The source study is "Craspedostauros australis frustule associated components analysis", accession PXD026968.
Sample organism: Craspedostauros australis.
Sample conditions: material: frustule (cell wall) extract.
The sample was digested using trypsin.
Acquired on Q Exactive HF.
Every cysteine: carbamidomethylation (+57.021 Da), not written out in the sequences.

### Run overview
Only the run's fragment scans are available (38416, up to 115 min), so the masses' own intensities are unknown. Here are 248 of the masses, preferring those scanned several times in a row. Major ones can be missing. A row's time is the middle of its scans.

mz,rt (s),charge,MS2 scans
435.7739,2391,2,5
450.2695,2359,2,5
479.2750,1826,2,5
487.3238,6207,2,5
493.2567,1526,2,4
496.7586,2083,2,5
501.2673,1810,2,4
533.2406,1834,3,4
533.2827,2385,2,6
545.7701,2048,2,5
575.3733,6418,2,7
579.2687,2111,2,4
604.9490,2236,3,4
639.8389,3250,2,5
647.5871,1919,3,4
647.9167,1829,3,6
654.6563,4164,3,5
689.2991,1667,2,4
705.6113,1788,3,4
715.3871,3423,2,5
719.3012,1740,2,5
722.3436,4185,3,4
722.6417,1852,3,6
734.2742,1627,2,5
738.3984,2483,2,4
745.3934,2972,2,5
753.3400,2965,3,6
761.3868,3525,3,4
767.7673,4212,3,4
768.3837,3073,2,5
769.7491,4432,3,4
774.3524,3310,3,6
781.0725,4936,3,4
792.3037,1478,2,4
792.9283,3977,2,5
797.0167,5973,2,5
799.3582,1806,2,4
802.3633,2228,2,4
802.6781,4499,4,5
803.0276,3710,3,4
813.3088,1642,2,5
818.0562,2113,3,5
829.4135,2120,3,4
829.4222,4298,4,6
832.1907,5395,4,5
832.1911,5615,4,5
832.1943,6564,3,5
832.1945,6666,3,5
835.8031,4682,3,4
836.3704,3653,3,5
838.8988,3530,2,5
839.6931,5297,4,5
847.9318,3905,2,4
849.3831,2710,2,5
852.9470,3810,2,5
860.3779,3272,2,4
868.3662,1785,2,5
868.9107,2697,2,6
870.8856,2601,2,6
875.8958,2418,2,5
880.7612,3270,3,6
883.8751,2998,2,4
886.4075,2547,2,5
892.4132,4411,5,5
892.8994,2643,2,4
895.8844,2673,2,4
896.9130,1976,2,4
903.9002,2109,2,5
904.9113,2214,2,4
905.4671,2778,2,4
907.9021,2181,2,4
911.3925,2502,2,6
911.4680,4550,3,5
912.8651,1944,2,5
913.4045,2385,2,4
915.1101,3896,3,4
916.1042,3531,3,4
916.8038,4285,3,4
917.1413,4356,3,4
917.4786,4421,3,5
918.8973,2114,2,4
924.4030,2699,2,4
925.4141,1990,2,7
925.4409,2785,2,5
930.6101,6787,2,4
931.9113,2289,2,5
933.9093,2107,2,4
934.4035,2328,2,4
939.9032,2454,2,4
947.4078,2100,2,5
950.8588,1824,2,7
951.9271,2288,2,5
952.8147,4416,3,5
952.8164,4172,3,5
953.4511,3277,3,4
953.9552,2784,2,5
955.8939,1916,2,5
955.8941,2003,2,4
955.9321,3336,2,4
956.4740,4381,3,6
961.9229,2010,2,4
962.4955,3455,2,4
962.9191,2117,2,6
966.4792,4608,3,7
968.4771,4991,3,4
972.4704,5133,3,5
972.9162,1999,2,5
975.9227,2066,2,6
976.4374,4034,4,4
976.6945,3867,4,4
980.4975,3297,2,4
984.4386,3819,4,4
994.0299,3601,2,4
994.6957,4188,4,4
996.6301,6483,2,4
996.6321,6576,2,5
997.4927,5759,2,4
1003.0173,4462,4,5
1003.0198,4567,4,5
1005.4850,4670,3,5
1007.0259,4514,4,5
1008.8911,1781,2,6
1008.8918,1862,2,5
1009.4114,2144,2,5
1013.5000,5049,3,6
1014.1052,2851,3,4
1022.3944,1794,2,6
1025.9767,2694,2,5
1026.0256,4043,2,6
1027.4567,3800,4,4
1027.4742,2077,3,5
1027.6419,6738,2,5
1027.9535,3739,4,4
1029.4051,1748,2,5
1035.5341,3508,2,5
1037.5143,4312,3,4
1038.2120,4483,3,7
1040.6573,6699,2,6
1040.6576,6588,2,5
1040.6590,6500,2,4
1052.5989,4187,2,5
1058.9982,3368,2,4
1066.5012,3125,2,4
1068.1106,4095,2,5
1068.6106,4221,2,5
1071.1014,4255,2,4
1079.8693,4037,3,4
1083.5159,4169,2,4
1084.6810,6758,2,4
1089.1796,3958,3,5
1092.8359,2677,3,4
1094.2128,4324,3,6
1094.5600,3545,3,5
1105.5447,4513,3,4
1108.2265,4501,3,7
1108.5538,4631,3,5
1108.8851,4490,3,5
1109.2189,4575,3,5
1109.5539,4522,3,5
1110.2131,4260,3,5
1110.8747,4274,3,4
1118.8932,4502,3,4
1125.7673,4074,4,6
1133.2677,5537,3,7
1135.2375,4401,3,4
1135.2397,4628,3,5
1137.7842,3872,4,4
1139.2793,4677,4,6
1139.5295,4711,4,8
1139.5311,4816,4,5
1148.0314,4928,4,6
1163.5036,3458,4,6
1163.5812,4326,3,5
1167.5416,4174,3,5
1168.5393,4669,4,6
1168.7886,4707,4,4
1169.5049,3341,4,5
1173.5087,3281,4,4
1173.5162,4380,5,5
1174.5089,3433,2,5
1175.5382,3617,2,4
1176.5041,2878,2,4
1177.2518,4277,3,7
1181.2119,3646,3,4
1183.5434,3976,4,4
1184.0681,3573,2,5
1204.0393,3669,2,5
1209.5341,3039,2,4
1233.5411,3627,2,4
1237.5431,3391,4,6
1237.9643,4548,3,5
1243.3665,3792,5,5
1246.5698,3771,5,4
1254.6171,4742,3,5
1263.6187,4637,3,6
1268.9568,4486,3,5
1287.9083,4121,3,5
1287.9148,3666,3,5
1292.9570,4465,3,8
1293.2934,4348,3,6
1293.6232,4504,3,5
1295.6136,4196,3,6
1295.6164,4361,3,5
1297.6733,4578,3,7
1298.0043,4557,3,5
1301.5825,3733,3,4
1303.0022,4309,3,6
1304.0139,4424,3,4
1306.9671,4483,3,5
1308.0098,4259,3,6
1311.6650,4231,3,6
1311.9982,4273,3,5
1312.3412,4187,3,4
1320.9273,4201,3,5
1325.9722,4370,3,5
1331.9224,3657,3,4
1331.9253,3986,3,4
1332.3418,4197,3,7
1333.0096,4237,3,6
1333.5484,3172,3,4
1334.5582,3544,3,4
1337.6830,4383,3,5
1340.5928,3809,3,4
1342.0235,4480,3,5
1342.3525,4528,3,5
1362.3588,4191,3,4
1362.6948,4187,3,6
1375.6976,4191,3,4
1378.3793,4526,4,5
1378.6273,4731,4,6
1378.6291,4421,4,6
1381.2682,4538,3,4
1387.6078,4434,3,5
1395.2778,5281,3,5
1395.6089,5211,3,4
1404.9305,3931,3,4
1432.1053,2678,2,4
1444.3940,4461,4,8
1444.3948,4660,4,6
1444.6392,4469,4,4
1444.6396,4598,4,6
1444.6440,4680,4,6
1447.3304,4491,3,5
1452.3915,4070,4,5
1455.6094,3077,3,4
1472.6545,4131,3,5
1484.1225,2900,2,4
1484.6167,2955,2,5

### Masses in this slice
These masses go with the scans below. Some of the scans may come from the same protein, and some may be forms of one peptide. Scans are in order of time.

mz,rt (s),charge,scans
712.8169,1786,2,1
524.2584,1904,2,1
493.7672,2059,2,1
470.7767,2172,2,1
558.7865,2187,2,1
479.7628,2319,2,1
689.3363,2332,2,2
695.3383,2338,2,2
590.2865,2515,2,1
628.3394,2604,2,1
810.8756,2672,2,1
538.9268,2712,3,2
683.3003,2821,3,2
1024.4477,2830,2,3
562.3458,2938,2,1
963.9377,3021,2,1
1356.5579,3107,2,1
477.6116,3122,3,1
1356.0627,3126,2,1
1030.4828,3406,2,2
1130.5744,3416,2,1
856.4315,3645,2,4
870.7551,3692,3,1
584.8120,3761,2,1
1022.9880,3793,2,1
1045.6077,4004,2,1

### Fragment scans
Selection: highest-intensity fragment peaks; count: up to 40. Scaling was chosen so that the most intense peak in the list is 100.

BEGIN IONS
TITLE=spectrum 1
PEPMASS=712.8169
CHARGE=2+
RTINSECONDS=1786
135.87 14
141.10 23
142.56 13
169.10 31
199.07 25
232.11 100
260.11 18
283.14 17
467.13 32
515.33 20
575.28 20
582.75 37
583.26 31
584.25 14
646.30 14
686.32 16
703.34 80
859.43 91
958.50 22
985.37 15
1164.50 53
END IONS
Fragment assignments:
b4+: 467.13
y5+: 575.28
y13-H2O++: 646.30
y7-NH3+: 686.32
y7+: 703.34
y9+: 859.43
y10+: 958.50
What it could be:
#1 DGM[Oxidation]M[Oxidation]VGVGAGQQSR 90%
Protein: Phosphoribosylaminoimidazolecarboxamide formyltransferase (CAUS1442_LOCUS13176, A0A6T6HRK1)

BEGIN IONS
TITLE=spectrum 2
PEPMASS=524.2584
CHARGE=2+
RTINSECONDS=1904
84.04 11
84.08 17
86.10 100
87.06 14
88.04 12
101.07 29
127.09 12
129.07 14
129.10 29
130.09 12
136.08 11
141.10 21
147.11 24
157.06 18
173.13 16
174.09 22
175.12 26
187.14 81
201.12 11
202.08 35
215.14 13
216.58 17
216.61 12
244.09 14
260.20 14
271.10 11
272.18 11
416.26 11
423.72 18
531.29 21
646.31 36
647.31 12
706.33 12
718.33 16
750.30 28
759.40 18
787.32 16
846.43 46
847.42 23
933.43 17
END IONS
Fragment assignments:
immonium L/I: 86.10
a1+: 87.06
immonium D: 88.04
SL-CO internal: 173.13
a2+: 174.09
y1+: 175.12
SL internal: 201.12
b2+: 202.08
b3-H2O+: 271.10
y4+: 416.26
y8++: 423.72
y5+: 531.29
y6+: 646.31
y7+: 759.40
y8+: 846.43
What it could be:
#1 NSSLDDAAVR 95%
Protein: Phosphoribosylaminoimidazolecarboxamide formyltransferase (CAUS1442_LOCUS13176, A0A6T6HRK1)

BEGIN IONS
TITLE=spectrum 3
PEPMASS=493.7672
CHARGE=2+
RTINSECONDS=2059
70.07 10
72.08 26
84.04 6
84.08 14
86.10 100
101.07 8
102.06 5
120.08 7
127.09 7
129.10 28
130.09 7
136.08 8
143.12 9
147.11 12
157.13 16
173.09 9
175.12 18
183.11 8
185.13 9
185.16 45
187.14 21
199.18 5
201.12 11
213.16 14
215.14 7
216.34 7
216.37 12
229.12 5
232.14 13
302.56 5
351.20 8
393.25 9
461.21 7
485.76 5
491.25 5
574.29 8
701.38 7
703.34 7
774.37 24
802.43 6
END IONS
Fragment assignments:
immonium V: 72.08
immonium E-H2O: 84.04
immonium L/I: 86.10
immonium E: 102.06
y1+: 175.12
a2+: 185.16
b2+: 213.16
y2+: 232.14
y4+: 461.21
y5+: 574.29
y6+: 703.34
y7+: 774.37
What it could be:
#1 LVAEINN[Deamidated]GR 95%
#2 LVAEIN[Deamidated]NGR 5%
Protein: Plastid light harvesting protein (CAUS1442_LOCUS2784, A0A6T6EYF4)

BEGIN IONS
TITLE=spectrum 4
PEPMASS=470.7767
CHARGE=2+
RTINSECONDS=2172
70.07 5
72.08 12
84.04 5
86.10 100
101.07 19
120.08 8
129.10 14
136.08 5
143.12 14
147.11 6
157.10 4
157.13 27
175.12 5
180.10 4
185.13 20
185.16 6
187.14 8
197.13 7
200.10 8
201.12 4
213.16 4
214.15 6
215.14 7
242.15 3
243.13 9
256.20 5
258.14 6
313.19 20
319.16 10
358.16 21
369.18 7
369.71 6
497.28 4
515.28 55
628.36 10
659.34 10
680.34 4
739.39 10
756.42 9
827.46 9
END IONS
Fragment assignments:
immonium P: 70.07
immonium V: 72.08
immonium Q-NH3: 84.04
immonium L/I: 86.10
immonium Q: 101.07
y1-H2O+: 129.10
y1+: 147.11
VG internal: 157.10
a2+: 157.13
b2+: 185.13
PV internal: 197.13
AQ internal: 200.10
QI-CO internal: 214.15
QI internal: 242.15
y5++: 258.14
b3+: 313.19
y3+: 319.16
PVGD internal: 369.18
y7-H2O++: 369.71
y5-H2O+: 497.28
y5+: 515.28
y6+: 628.36
y7-NH3+: 739.39
y7+: 756.42
y8+: 827.46
What it could be:
#1 IAQIPVGDK 99%
Protein: ATP synthase subunit alpha (CAUS1442_LOCUS11707, A0A7R9X0Q5)

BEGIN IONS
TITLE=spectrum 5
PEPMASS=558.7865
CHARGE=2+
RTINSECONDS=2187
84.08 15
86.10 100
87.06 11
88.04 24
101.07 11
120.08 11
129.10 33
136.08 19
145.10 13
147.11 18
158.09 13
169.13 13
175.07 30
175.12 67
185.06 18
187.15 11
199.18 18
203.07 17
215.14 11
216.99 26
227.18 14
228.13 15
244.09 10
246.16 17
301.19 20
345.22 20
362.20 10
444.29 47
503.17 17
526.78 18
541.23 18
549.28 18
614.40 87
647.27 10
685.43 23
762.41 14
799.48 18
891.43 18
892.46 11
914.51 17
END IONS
Fragment assignments:
immonium L/I: 86.10
immonium N: 87.06
a1+: 88.04
y1-NH3+: 158.09
a2+: 175.07
y1+: 175.12
b2-H2O+: 185.06
b2+: 203.07
y2+: 246.16
y3+: 345.22
y4+: 444.29
b5+: 503.17
y6+: 614.40
y7+: 685.43
y8+: 799.48
y9+: 914.51
What it could be:
#1 DSDNAGIVVAR 99%
Protein: tyrosine--tRNA ligase (CAUS1442_LOCUS3071, A0A7R9ZLJ2)

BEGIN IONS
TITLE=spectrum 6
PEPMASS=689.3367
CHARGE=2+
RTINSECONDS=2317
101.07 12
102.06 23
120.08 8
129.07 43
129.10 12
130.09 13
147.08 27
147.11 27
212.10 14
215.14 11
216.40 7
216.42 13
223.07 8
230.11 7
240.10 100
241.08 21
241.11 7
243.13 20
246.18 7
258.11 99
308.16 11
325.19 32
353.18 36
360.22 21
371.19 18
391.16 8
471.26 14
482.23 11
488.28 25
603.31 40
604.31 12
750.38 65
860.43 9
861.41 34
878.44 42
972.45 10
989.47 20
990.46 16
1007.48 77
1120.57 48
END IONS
Fragment assignments:
immonium Q: 101.07
a1+: 102.06
immonium F: 120.08
y1-H2O+: 129.10
y1-NH3+: 130.09
y1+: 147.11
IE-CO internal: 215.14
a2+: 230.11
b2-H2O+: 240.10
b2-NH3+: 241.08
IE internal: 243.13
y2+: 246.18
b2+: 258.11
b3-H2O+: 353.18
y3+: 360.22
b3+: 371.19
QFD internal: 391.16
y4-NH3+: 471.26
b4-H2O+: 482.23
y4+: 488.28
y5+: 603.31
y6+: 750.38
y7-H2O+: 860.43
y7-NH3+: 861.41
y7+: 878.44
y8-H2O+: 989.47
y8+: 1007.48
y9+: 1120.57
What it could be:
#1 EQIEQFDQNVK 99%
Protein: ATP synthase subunit alpha (CAUS1442_LOCUS11707, A0A7R9X0Q5)

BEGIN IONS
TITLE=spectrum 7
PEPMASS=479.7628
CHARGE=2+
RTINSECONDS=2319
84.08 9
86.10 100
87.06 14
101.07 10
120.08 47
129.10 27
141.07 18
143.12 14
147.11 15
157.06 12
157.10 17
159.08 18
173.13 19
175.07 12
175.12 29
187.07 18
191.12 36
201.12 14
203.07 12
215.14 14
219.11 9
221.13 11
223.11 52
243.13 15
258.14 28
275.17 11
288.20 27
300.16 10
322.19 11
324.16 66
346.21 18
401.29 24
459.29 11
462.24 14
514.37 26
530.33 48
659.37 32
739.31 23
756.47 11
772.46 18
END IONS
Fragment assignments:
immonium K-NH3: 84.08
immonium L/I: 86.10
immonium Q: 101.07
y1-H2O+: 129.10
y1+: 147.11
a2+: 159.08
b2+: 187.07
y2-NH3+: 258.14
y2+: 275.17
b3+: 300.16
y3+: 346.21
y4+: 459.29
y5+: 530.33
y6+: 659.37
y7+: 772.46
What it could be:
#1 ADLEALAQK 99%
Protein: Plastid light harvesting protein (CAUS1442_LOCUS2784, A0A6T6EYF4)

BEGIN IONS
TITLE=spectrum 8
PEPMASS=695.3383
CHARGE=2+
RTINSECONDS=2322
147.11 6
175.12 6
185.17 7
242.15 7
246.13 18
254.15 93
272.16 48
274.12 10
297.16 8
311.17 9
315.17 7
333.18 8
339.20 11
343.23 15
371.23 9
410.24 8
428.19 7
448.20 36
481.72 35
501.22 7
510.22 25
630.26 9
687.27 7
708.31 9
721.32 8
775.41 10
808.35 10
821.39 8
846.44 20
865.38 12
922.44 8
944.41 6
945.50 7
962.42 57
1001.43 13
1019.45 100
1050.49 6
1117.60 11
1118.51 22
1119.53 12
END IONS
Fragment assignments:
y1+: 147.11
CI-CO internal: 246.13
b3-H2O+: 254.15
b3+: 272.16
CI internal: 274.12
VGPG internal: 311.17
y3-H2O+: 315.17
y3+: 333.18
a4+: 343.23
b4+: 371.23
b5-H2O+: 410.24
y4+: 448.20
y9++: 481.72
y10-H2O++: 501.22
y10++: 510.22
PGSCID internal: 630.26
y6+: 721.32
y7+: 808.35
y8+: 865.38
y9-H2O+: 944.41
y9+: 962.42
y10-H2O+: 1001.43
y10+: 1019.45
y11+: 1118.51
What it could be:
#1 ASIVGPGSCIDGEK 99%
Protein: Uncharacterized protein (CAUS1442_LOCUS7953, A0A7R9ZMJ2)

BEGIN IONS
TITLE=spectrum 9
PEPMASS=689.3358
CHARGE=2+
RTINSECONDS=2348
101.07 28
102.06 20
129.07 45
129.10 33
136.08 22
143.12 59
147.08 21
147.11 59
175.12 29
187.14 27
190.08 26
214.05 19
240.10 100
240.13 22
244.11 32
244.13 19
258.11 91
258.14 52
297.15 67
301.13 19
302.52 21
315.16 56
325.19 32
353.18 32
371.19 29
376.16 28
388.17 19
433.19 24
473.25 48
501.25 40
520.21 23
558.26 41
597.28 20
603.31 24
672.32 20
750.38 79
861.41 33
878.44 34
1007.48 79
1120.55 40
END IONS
The same precursor as scan 6. Recurring here: scan 6's b2+, b3+, y1+, y5+, y6+, y7+, y8+ and y9+.
Fragment assignments:
immonium Q: 101.07
a1+: 102.06
y1-H2O+: 129.10
y1+: 147.11
b2-H2O+: 240.10
b2+: 258.11
b3-H2O+: 353.18
b3+: 371.19
y5+: 603.31
y6+: 750.38
y7-NH3+: 861.41
y7+: 878.44
y8+: 1007.48
y9+: 1120.55
What it could be:
#1 EQIEQFDQNVK 99%
Protein: ATP synthase subunit alpha (CAUS1442_LOCUS11707, A0A7R9X0Q5)

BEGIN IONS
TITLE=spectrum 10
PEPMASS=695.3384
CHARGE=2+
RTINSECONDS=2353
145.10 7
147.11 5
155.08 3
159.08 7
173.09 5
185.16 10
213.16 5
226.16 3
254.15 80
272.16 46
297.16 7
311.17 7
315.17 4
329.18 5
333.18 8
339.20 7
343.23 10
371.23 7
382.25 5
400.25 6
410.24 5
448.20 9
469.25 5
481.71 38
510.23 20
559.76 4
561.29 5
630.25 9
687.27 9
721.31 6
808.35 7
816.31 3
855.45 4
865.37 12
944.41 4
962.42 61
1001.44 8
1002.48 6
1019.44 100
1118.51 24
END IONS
The same precursor as scan 8. Recurring here: that scan's y6+, y7+, y8+, y9+, y9++, y10+, y10++ and y11+.
Fragment assignments:
y1+: 147.11
GP internal: 155.08
b2+: 159.08
IV-CO internal: 185.16
IV internal: 213.16
b3-H2O+: 254.15
b3+: 272.16
VGPG internal: 311.17
y3-H2O+: 315.17
y3+: 333.18
a4+: 343.23
b4+: 371.23
b5-H2O+: 410.24
y4+: 448.20
y9++: 481.71
y10++: 510.23
y11++: 559.76
y5+: 561.29
y6+: 721.31
y7+: 808.35
y8+: 865.37
y9-H2O+: 944.41
y9+: 962.42
y10-H2O+: 1001.44
y10+: 1019.44
y11+: 1118.51
What it could be:
#1 ASIVGPGSCIDGEK 99%
Protein: Uncharacterized protein (CAUS1442_LOCUS7953, A0A7R9ZMJ2)

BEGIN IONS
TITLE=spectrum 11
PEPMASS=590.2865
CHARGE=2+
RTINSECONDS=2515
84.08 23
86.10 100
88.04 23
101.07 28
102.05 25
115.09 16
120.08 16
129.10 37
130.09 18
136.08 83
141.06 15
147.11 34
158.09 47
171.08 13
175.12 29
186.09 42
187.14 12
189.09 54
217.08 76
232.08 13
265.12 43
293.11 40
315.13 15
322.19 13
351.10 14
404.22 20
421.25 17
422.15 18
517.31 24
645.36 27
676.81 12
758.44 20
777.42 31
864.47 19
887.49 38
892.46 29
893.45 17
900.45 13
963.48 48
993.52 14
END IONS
Fragment assignments:
immonium L/I: 86.10
immonium D: 88.04
immonium E: 102.05
immonium F: 120.08
y1-NH3+: 158.09
y1+: 175.12
a2+: 189.09
b2+: 217.08
y2+: 322.19
y3-NH3+: 404.22
y3+: 421.25
y4-NH3+: 517.31
y5-H2O+: 645.36
y7+: 777.42
y8+: 892.46
y9+: 963.48
What it could be:
#1 SEADGGEIVFR 99%
Protein: tyrosine--tRNA ligase (CAUS1442_LOCUS3071, A0A7R9ZLJ2)

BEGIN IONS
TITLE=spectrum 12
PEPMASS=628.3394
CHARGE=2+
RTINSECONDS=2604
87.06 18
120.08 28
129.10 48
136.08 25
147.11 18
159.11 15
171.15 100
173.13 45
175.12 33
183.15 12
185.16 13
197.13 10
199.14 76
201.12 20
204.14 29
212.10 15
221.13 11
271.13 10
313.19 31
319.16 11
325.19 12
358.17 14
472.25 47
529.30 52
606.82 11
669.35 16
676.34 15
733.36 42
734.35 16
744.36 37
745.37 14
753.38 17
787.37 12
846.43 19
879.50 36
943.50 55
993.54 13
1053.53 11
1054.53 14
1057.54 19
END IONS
Fragment assignments:
immonium N: 87.06
y1-H2O+: 129.10
y1+: 147.11
a2+: 171.15
b2+: 199.14
y2+: 204.14
NP internal: 212.10
b3+: 313.19
y3+: 319.16
NPL internal: 325.19
y9++: 472.25
y5+: 529.30
y7-CH4SO+: 669.35
y7+: 733.36
y9+: 943.50
y10-CH4SO+: 993.54
y10+: 1057.54
What it could be:
#1 VVNPLGM[Oxidation]PIDGK 99%
Protein: ATP synthase subunit alpha (CAUS1442_LOCUS11707, A0A7R9X0Q5)

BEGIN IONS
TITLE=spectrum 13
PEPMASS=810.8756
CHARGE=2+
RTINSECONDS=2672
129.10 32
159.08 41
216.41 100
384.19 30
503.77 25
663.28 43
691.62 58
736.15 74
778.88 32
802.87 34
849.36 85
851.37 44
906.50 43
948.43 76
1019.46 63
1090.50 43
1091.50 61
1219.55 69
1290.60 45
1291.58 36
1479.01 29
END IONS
Fragment assignments:
b2+: 159.08
b5-H2O+: 384.19
y6+: 663.28
y7+: 849.36
y8+: 948.43
y9+: 1019.46
y10+: 1090.50
y11+: 1219.55
y12+: 1290.60
What it could be:
#1 TGTAAEAAVWCAEAGR 99%
Protein: Uncharacterized protein (CAUS1442_LOCUS7953, A0A7R9ZMJ2)

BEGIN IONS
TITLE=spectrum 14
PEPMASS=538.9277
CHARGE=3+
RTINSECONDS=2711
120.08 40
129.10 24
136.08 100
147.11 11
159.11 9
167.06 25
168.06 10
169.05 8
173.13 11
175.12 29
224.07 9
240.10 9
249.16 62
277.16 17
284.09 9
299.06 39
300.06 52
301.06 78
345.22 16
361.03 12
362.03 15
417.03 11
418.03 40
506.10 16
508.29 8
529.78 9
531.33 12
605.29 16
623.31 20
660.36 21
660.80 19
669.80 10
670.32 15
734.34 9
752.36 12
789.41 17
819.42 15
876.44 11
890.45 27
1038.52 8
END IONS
Fragment assignments:
immonium F: 120.08
immonium Y: 136.08
y1+: 175.12
a2+: 249.16
b2+: 277.16
y4+: 531.33
y10++: 605.29
y5+: 660.36
y11-H2O++: 660.80
y11++: 669.80
y6+: 789.41
y7+: 890.45
What it could be:
#1 YIEGDFTEEEKVR 99%
Protein: Phosphoribosylaminoimidazolecarboxamide formyltransferase (CAUS1442_LOCUS13176, A0A6T6HRK1)

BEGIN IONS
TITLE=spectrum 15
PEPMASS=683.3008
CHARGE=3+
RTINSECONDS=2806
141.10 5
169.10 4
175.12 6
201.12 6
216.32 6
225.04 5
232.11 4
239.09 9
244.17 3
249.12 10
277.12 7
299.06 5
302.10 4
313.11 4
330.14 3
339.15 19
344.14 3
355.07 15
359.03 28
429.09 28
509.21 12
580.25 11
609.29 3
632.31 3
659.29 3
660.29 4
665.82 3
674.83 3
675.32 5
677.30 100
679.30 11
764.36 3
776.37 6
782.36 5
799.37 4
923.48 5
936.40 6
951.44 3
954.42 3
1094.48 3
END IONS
Fragment assignments:
PA-CO internal: 141.10
PA internal: 169.10
y1+: 175.12
a2+: 249.12
b2+: 277.12
y6-H2O++: 330.14
y6++: 339.15
y4+: 509.21
y5+: 580.25
y6-H2O+: 659.29
y6+: 677.30
b7-H2O+: 764.36
y7+: 776.37
b7+: 782.36
y8+: 936.40
b9+: 954.42
y10+: 1094.48
What it could be:
#1 FEGSTFIGDGTCVPASSCR 99%
Protein: Uncharacterized protein (CAUS1442_LOCUS7953, A0A7R9ZMJ2)

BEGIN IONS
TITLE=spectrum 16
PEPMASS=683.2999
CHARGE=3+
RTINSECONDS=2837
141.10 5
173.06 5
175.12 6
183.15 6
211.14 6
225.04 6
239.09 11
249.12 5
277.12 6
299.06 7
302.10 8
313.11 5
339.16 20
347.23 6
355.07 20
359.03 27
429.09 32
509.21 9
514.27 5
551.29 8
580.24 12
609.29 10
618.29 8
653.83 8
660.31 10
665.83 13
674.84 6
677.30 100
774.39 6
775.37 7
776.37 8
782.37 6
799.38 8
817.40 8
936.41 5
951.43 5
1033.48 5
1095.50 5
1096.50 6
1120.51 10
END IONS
Same precursor as scan 15. Shared peaks include that scan's b7+, y1+, y4+, y5+, y6+, y6++, y7+ and y8+.
Fragment assignments:
y1+: 175.12
a2+: 249.12
b2+: 277.12
y6++: 339.16
y4+: 509.21
y5+: 580.24
y6+: 677.30
y7+: 776.37
b7+: 782.37
y8+: 936.41
What it could be:
#1 FEGSTFIGDGTCVPASSCR 90%
Protein: Uncharacterized protein (CAUS1442_LOCUS7953, A0A7R9ZMJ2)

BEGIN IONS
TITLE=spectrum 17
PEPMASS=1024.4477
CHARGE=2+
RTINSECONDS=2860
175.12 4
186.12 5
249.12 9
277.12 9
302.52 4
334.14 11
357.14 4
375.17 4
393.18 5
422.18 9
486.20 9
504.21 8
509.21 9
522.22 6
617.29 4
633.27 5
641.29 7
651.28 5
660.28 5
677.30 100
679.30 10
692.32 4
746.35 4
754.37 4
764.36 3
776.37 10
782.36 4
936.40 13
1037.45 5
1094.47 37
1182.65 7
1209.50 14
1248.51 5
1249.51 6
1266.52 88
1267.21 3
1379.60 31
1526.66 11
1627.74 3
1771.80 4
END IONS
Same neutral mass as scan 15, in a different charge state. The peaks in common include that scan's b2+, b7+, y1+, y4+, y6+, y7+, y8+ and y10+.
Fragment assignments:
y1+: 175.12
a2+: 249.12
b2+: 277.12
b3+: 334.14
GSTF internal: 393.18
y3+: 422.18
b5-H2O+: 504.21
y4+: 509.21
b5+: 522.22
b6-H2O+: 651.28
y6-NH3+: 660.28
y6+: 677.30
a7+: 754.37
b7-H2O+: 764.36
y7+: 776.37
b7+: 782.36
y8+: 936.40
y9+: 1037.45
y10+: 1094.47
y11+: 1209.50
y12-H2O+: 1248.51
y12-NH3+: 1249.51
y12+: 1266.52
y13+: 1379.60
y14+: 1526.66
y15+: 1627.74
y17+: 1771.80
What it could be:
#1 FEGSTFIGDGTCVPASSCR 99%
Protein: Uncharacterized protein (CAUS1442_LOCUS7953, A0A7R9ZMJ2)

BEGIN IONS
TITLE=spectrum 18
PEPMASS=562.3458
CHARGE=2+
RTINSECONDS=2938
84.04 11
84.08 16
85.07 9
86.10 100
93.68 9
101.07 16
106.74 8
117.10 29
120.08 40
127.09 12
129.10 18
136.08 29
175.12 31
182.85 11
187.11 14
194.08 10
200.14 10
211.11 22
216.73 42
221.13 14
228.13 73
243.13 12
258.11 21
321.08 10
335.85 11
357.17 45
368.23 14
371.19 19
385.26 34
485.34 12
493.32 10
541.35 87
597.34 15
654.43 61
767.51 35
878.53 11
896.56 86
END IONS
Fragment assignments:
immonium E-H2O: 84.04
immonium L/I: 86.10
immonium Q: 101.07
y1+: 175.12
a2+: 200.14
b2-NH3+: 211.11
b2+: 228.13
EL internal: 243.13
QE internal: 258.11
b3+: 357.17
y3-NH3+: 368.23
QEL internal: 371.19
y3+: 385.26
y5+: 541.35
y6+: 654.43
y7+: 767.51
y8+: 896.56
What it could be:
#1 VQELIGVPIR 99%
Protein: Adenylosuccinate synthase (CAUS1442_LOCUS11848, A0A7R9ZPE8)

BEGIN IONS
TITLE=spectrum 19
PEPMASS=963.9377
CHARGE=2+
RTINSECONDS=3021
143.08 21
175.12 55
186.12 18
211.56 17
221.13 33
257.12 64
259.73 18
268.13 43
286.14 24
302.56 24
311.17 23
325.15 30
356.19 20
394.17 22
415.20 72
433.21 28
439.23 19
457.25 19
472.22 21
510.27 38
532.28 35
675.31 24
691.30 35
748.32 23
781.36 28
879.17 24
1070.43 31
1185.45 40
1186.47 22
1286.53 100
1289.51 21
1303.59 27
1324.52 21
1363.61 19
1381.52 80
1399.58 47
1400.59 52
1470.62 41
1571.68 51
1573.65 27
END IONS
Fragment assignments:
b2+: 143.08
y1+: 175.12
b3+: 257.12
b4+: 356.19
b5-H2O+: 439.23
b5+: 457.25
b6-H2O+: 510.27
y11-H2O++: 691.30
y6+: 781.36
y8+: 1070.43
y9+: 1185.45
y10+: 1286.53
b12-NH3+: 1289.51
y11+: 1399.58
y11+ isotope: 1400.59
y12+: 1470.62
y13+: 1571.68
What it could be:
#1 AANVTAITDCECFAIDR 99%
Protein: Cyclic nucleotide-binding domain-containing protein (CAUS1442_LOCUS9933, A0A7R9ZMX4)

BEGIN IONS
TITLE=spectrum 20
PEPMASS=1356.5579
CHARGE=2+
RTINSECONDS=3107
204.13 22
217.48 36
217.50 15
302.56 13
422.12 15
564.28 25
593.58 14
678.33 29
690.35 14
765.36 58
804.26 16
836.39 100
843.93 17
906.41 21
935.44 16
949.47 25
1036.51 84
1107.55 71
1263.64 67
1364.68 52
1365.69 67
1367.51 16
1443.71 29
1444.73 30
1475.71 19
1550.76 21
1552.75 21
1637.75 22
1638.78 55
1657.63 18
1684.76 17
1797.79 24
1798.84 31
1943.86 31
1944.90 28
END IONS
Fragment assignments:
y2+: 204.13
b3+: 422.12
y5+: 564.28
y6+: 678.33
y7+: 765.36
y8+: 836.39
y9+: 949.47
y10+: 1036.51
y11+: 1107.55
y13+: 1263.64
y14+: 1364.68
y15+: 1550.76
y17+: 1797.79
What it could be:
#1 TCCTGDM[Oxidation]ACSWTGVASIASNSCIGK as its M+2 isotope 98%
Protein: Uncharacterized protein (CAUS1442_LOCUS7953, A0A7R9ZMJ2)

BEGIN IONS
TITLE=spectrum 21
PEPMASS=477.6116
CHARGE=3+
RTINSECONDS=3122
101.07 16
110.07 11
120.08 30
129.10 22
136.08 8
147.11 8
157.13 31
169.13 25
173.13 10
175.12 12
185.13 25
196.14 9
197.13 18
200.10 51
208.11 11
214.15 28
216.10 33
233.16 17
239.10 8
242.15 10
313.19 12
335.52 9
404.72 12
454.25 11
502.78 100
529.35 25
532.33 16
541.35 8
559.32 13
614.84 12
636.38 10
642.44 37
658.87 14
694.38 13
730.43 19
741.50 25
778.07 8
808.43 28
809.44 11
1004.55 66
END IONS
Fragment assignments:
immonium Q: 101.07
immonium Y: 136.08
a2+: 157.13
PV-CO internal: 169.13
y1+: 175.12
b2+: 185.13
PV internal: 197.13
AQ internal: 200.10
QI-CO internal: 214.15
QI internal: 242.15
b3+: 313.19
y7++: 404.72
y8++: 454.25
y9++: 502.78
y10++: 559.32
y11-NH3++: 614.84
y5+: 636.38
y12++: 658.87
y7+: 808.43
y9+: 1004.55
What it could be:
#1 IAQIPVGDKYLGR as its M+1 isotope 99%
Protein: ATP synthase subunit alpha (CAUS1442_LOCUS11707, A0A7R9X0Q5)

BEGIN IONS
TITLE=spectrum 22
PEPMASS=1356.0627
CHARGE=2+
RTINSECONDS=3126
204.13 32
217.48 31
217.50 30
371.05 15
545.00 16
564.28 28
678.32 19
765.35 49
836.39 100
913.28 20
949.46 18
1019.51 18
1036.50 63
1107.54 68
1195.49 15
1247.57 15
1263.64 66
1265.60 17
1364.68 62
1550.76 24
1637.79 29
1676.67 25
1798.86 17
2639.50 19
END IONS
Fragment assignments:
y2+: 204.13
y5+: 564.28
y6+: 678.32
y7+: 765.35
y8+: 836.39
b8+: 913.28
y10+: 1036.50
y11+: 1107.54
y13+: 1263.64
y14+: 1364.68
y15+: 1550.76
y16+: 1637.79
What it could be:
#1 TCCTGDM[Oxidation]ACSWTGVASIASNSCIGK as its M+1 isotope 99%
Protein: Uncharacterized protein (CAUS1442_LOCUS7953, A0A7R9ZMJ2)

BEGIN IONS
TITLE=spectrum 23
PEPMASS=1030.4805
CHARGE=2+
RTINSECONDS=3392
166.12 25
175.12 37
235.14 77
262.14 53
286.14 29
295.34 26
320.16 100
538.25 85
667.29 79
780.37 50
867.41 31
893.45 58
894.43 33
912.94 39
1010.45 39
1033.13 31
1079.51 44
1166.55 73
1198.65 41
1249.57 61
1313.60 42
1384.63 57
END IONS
Fragment assignments:
a2+: 235.14
y2+: 262.14
b3+: 320.16
y4+: 538.25
y5+: 667.29
y6+: 780.37
y7+: 893.45
y9+: 1079.51
y10+: 1166.55
y11+: 1313.60
y12+: 1384.63
What it could be:
#1 VYGLDQAM[Oxidation]SGELLEFEDK 99%
Protein: ATP synthase subunit alpha (CAUS1442_LOCUS11707, A0A7R9X0Q5)

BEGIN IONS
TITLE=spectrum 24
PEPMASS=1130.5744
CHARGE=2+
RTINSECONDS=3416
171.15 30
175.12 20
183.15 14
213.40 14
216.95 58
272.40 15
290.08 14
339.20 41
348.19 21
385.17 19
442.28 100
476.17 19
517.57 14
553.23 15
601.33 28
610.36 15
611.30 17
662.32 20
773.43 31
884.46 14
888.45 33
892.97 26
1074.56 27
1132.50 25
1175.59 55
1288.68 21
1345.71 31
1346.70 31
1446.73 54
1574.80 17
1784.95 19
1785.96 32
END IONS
Fragment assignments:
y1+: 175.12
PLQ internal: 339.20
y4+: 442.28
b4+: 476.17
y7+: 773.43
y17-NH3++: 884.46
y8+: 888.45
y17++: 892.97
y10+: 1074.56
y11+: 1175.59
y12+: 1288.68
y13+: 1345.71
y14+: 1446.73
y15+: 1574.80
y17+: 1784.95
y17+ isotope: 1785.96
What it could be:
#1 SVCEPLQTGITSVDAM[Oxidation]IPIGR 99%
Protein: ATP synthase subunit alpha (CAUS1442_LOCUS11707, A0A7R9X0Q5)

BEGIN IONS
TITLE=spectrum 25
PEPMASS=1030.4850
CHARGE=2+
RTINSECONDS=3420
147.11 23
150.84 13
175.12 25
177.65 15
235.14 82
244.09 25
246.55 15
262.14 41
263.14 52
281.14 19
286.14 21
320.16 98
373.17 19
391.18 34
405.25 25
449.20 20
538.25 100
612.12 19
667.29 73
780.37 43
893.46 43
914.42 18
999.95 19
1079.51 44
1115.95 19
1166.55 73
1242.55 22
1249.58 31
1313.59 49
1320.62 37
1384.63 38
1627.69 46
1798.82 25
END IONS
The same precursor as scan 23 and at about the same time. Recurring here: scan 23's y4+, y5+, y6+, y7+, y9+, y10+, y11+ and y12+.
Fragment assignments:
y1+: 147.11
a2+: 235.14
DQ internal: 244.09
y2+: 262.14
b2+: 263.14
GLD internal: 286.14
b3+: 320.16
y3-H2O+: 373.17
y3+: 391.18
YGLD internal: 449.20
y4+: 538.25
y5+: 667.29
y6+: 780.37
y7+: 893.46
y9+: 1079.51
y10+: 1166.55
y11+: 1313.59
y12-CH4SO+: 1320.62
y12+: 1384.63
y14+: 1627.69
b16+: 1798.82
What it could be:
#1 VYGLDQAM[Oxidation]SGELLEFEDK 99%
Protein: ATP synthase subunit alpha (CAUS1442_LOCUS11707, A0A7R9X0Q5)

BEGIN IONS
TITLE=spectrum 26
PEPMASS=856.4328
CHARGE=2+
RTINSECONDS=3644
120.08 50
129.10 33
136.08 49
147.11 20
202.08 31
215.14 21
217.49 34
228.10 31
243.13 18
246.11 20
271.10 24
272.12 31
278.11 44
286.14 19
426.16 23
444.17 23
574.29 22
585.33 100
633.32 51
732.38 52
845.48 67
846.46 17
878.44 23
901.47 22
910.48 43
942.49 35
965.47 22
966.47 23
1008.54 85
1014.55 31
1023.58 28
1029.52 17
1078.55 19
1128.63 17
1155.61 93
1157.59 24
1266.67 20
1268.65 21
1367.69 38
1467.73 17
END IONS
Fragment assignments:
immonium F: 120.08
y1-H2O+: 129.10
immonium Y: 136.08
y1+: 147.11
b3+: 272.12
GDI internal: 286.14
b5-H2O+: 426.16
b5+: 444.17
y6+: 633.32
y7+: 732.38
y8+: 845.48
y9+: 1008.54
y10+: 1155.61
What it could be:
#1 GDVGDIFYIVNEGSVK 99%
Protein: Cyclic nucleotide-binding domain-containing protein (CAUS1442_LOCUS9933, A0A7R9ZMX4)

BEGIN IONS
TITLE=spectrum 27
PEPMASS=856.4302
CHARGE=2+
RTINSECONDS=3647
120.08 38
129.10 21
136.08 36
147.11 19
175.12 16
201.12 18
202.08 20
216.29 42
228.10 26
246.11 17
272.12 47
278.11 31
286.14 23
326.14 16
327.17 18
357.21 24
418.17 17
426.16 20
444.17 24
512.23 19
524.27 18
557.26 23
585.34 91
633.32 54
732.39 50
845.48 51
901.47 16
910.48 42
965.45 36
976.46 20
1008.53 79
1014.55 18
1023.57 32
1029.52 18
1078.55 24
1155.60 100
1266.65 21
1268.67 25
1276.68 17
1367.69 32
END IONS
The same precursor as scan 26 and at about the same time. The peaks in common include that scan's b3+, b5+, y1+, y6+, y7+, y8+, y9+ and y10+.
Fragment assignments:
immonium F: 120.08
y1-H2O+: 129.10
immonium Y: 136.08
y1+: 147.11
b3+: 272.12
GDI internal: 286.14
b5-H2O+: 426.16
b5+: 444.17
b6+: 557.26
y6+: 633.32
y7+: 732.39
y8+: 845.48
y9+: 1008.53
y10+: 1155.60
What it could be:
#1 GDVGDIFYIVNEGSVK 99%
Protein: Cyclic nucleotide-binding domain-containing protein (CAUS1442_LOCUS9933, A0A7R9ZMX4)

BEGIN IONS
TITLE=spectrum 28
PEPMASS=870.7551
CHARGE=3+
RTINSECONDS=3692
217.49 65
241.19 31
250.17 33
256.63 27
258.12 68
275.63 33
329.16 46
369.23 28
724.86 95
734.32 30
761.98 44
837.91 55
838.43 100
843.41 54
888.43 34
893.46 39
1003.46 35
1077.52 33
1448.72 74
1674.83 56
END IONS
Fragment assignments:
b2+: 258.12
b3+: 329.16
y12++: 724.86
y14++: 837.91
y15++: 888.43
y7+: 893.46
y12+: 1448.72
y14+: 1674.83
What it could be:
#1 WAAQFTETPEPLTEDEKNDFLK as its M+1 isotope 90%
Protein: Phosphoribosylaminoimidazolecarboxamide formyltransferase (CAUS1442_LOCUS13176, A0A6T6HRK1)

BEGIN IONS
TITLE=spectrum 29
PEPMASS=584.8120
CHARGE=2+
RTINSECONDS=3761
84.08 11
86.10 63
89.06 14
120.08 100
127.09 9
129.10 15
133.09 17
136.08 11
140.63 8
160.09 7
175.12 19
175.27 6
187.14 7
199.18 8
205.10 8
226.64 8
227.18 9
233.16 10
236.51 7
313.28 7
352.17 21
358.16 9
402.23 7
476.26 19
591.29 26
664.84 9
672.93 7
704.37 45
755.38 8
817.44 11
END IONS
Fragment assignments:
immonium L/I: 86.10
immonium F: 120.08
y1+: 175.12
IL-CO internal: 199.18
b2+: 205.10
IL internal: 227.18
b3+: 352.17
y4+: 476.26
y5+: 591.29
y6+: 704.37
What it could be:
#1 FGFILDGFPR 99%
Protein: Adenylate kinase active site lid domain-containing protein (CAUS1442_LOCUS15000, A0A7S0F773)

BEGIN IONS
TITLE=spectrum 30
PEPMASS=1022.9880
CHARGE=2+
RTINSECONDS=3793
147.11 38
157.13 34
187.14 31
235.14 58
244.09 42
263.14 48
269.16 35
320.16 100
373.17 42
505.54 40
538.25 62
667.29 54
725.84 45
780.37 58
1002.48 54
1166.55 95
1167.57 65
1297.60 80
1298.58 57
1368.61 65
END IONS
Fragment assignments:
y1+: 147.11
a2+: 235.14
DQ internal: 244.09
b2+: 263.14
b3+: 320.16
y3-H2O+: 373.17
y4+: 538.25
y5+: 667.29
y6+: 780.37
y10+: 1166.55
y11+: 1297.60
y12+: 1368.61
What it could be:
#1 VYGLDQAMSGELLEFEDK as its M+1 isotope 99%
Protein: ATP synthase subunit alpha (CAUS1442_LOCUS11707, A0A7R9X0Q5)

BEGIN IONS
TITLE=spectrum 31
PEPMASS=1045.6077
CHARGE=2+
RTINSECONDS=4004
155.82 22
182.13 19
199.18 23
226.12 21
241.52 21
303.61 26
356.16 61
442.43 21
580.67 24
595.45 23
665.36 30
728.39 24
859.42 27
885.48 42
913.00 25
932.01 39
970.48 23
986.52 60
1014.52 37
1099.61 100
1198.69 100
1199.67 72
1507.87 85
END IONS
Fragment assignments:
a2+: 199.18
PSGN internal: 356.16
y8+: 885.48
y18++: 932.01
y9+: 986.52
y10+: 1099.61
y11+: 1198.69
y14+: 1507.87
What it could be:
#1 ILPSGNPLVVLTGSPLDLQR as its M+1 isotope 90%
Protein: Vesicle-fusing ATPase (CAUS1442_LOCUS13384, A0A7S0F5J6)

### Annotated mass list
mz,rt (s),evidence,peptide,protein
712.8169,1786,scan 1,DGM[Oxidation]M[Oxidation]VGVGAGQQSR,Phosphoribosylaminoimidazolecarboxamide formyltransferase (A0A6T6HRK1)
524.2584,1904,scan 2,NSSLDDAAVR,Phosphoribosylaminoimidazolecarboxamide formyltransferase (A0A6T6HRK1)
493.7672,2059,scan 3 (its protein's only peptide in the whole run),LVAEINN[Deamidated]GR (site uncertain),Plastid light harvesting protein (A0A6T6EYF4) (rests on one peptide)
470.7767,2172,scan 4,IAQIPVGDK,ATP synthase subunit alpha (A0A7R9X0Q5)
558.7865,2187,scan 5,DSDNAGIVVAR,tyrosine--tRNA ligase (A0A7R9ZLJ2)
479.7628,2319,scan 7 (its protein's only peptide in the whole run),ADLEALAQK,Plastid light harvesting protein (A0A6T6EYF4) (rests on one peptide)
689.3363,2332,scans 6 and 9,EQIEQFDQNVK,ATP synthase subunit alpha (A0A7R9X0Q5)
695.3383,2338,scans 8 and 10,ASIVGPGSCIDGEK,Uncharacterized protein (A0A7R9ZMJ2)
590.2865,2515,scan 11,SEADGGEIVFR,tyrosine--tRNA ligase (A0A7R9ZLJ2)
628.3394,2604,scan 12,VVNPLGM[Oxidation]PIDGK,ATP synthase subunit alpha (A0A7R9X0Q5)
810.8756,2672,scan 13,TGTAAEAAVWCAEAGR,Uncharacterized protein (A0A7R9ZMJ2)
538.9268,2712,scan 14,YIEGDFTEEEKVR,Phosphoribosylaminoimidazolecarboxamide formyltransferase (A0A6T6HRK1)
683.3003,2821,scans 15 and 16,FEGSTFIGDGTCVPASSCR,Uncharacterized protein (A0A7R9ZMJ2)
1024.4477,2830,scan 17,FEGSTFIGDGTCVPASSCR,Uncharacterized protein (A0A7R9ZMJ2)
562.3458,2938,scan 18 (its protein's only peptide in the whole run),VQELIGVPIR,Adenylosuccinate synthase (A0A7R9ZPE8) (rests on one peptide)
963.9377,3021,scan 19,AANVTAITDCECFAIDR,Cyclic nucleotide-binding domain-containing protein (A0A7R9ZMX4)
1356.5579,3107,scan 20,TCCTGDM[Oxidation]ACSWTGVASIASNSCIGK as its M+2 isotope,Uncharacterized protein (A0A7R9ZMJ2)
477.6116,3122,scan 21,IAQIPVGDKYLGR as its M+1 isotope,ATP synthase subunit alpha (A0A7R9X0Q5)
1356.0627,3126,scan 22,TCCTGDM[Oxidation]ACSWTGVASIASNSCIGK as its M+1 isotope,Uncharacterized protein (A0A7R9ZMJ2)
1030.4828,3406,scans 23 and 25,VYGLDQAM[Oxidation]SGELLEFEDK,ATP synthase subunit alpha (A0A7R9X0Q5)
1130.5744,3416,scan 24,SVCEPLQTGITSVDAM[Oxidation]IPIGR,ATP synthase subunit alpha (A0A7R9X0Q5)
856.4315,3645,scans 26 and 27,GDVGDIFYIVNEGSVK,Cyclic nucleotide-binding domain-containing protein (A0A7R9ZMX4)
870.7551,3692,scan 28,WAAQFTETPEPLTEDEKNDFLK as its M+1 isotope,Phosphoribosylaminoimidazolecarboxamide formyltransferase (A0A6T6HRK1)
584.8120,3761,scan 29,FGFILDGFPR,Adenylate kinase active site lid domain-containing protein (A0A7S0F773)
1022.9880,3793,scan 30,VYGLDQAMSGELLEFEDK as its M+1 isotope,ATP synthase subunit alpha (A0A7R9X0Q5)
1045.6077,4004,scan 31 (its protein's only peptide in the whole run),ILPSGNPLVVLTGSPLDLQR as its M+1 isotope,Vesicle-fusing ATPase (A0A7S0F5J6) (rests on one peptide)

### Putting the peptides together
- Scans 1, 2, 14 and 28: 4 peptides of Phosphoribosylaminoimidazolecarboxamide formyltransferase (CAUS1442_LOCUS13176, A0A6T6HRK1). These scans cover residues 6-15, 37-50 and 93-127 of its 190 residues.
- Scans 3 and 7: 2 peptides of Plastid light harvesting protein (CAUS1442_LOCUS2784, A0A6T6EYF4). These scans cover residues 34-42 and 196-204 of its 248 residues.
- Scans 4, 6, 9, 12, 21, 23, 24, 25 and 30: 6 peptides of ATP synthase subunit alpha (CAUS1442_LOCUS11707, A0A7R9X0Q5). These scans cover residues 24-34, 51-68, 104-128 and 151-171 of its 278 residues.
- Scans 5 and 11: 2 peptides of tyrosine--tRNA ligase (CAUS1442_LOCUS3071, A0A7R9ZLJ2). These scans cover residues 83-93 and 214-224 of its 288 residues.
- Scans 8, 10, 13, 15, 16, 17, 20 and 22: 4 peptides of Uncharacterized protein (CAUS1442_LOCUS7953, A0A7R9ZMJ2). These scans cover residues 133-173, 211-224 and 313-331 of its 378 residues.
- Scans 19, 26 and 27: 2 peptides of Cyclic nucleotide-binding domain-containing protein (CAUS1442_LOCUS9933, A0A7R9ZMX4). These scans cover residues 70-85 and 119-135 of its 193 residues.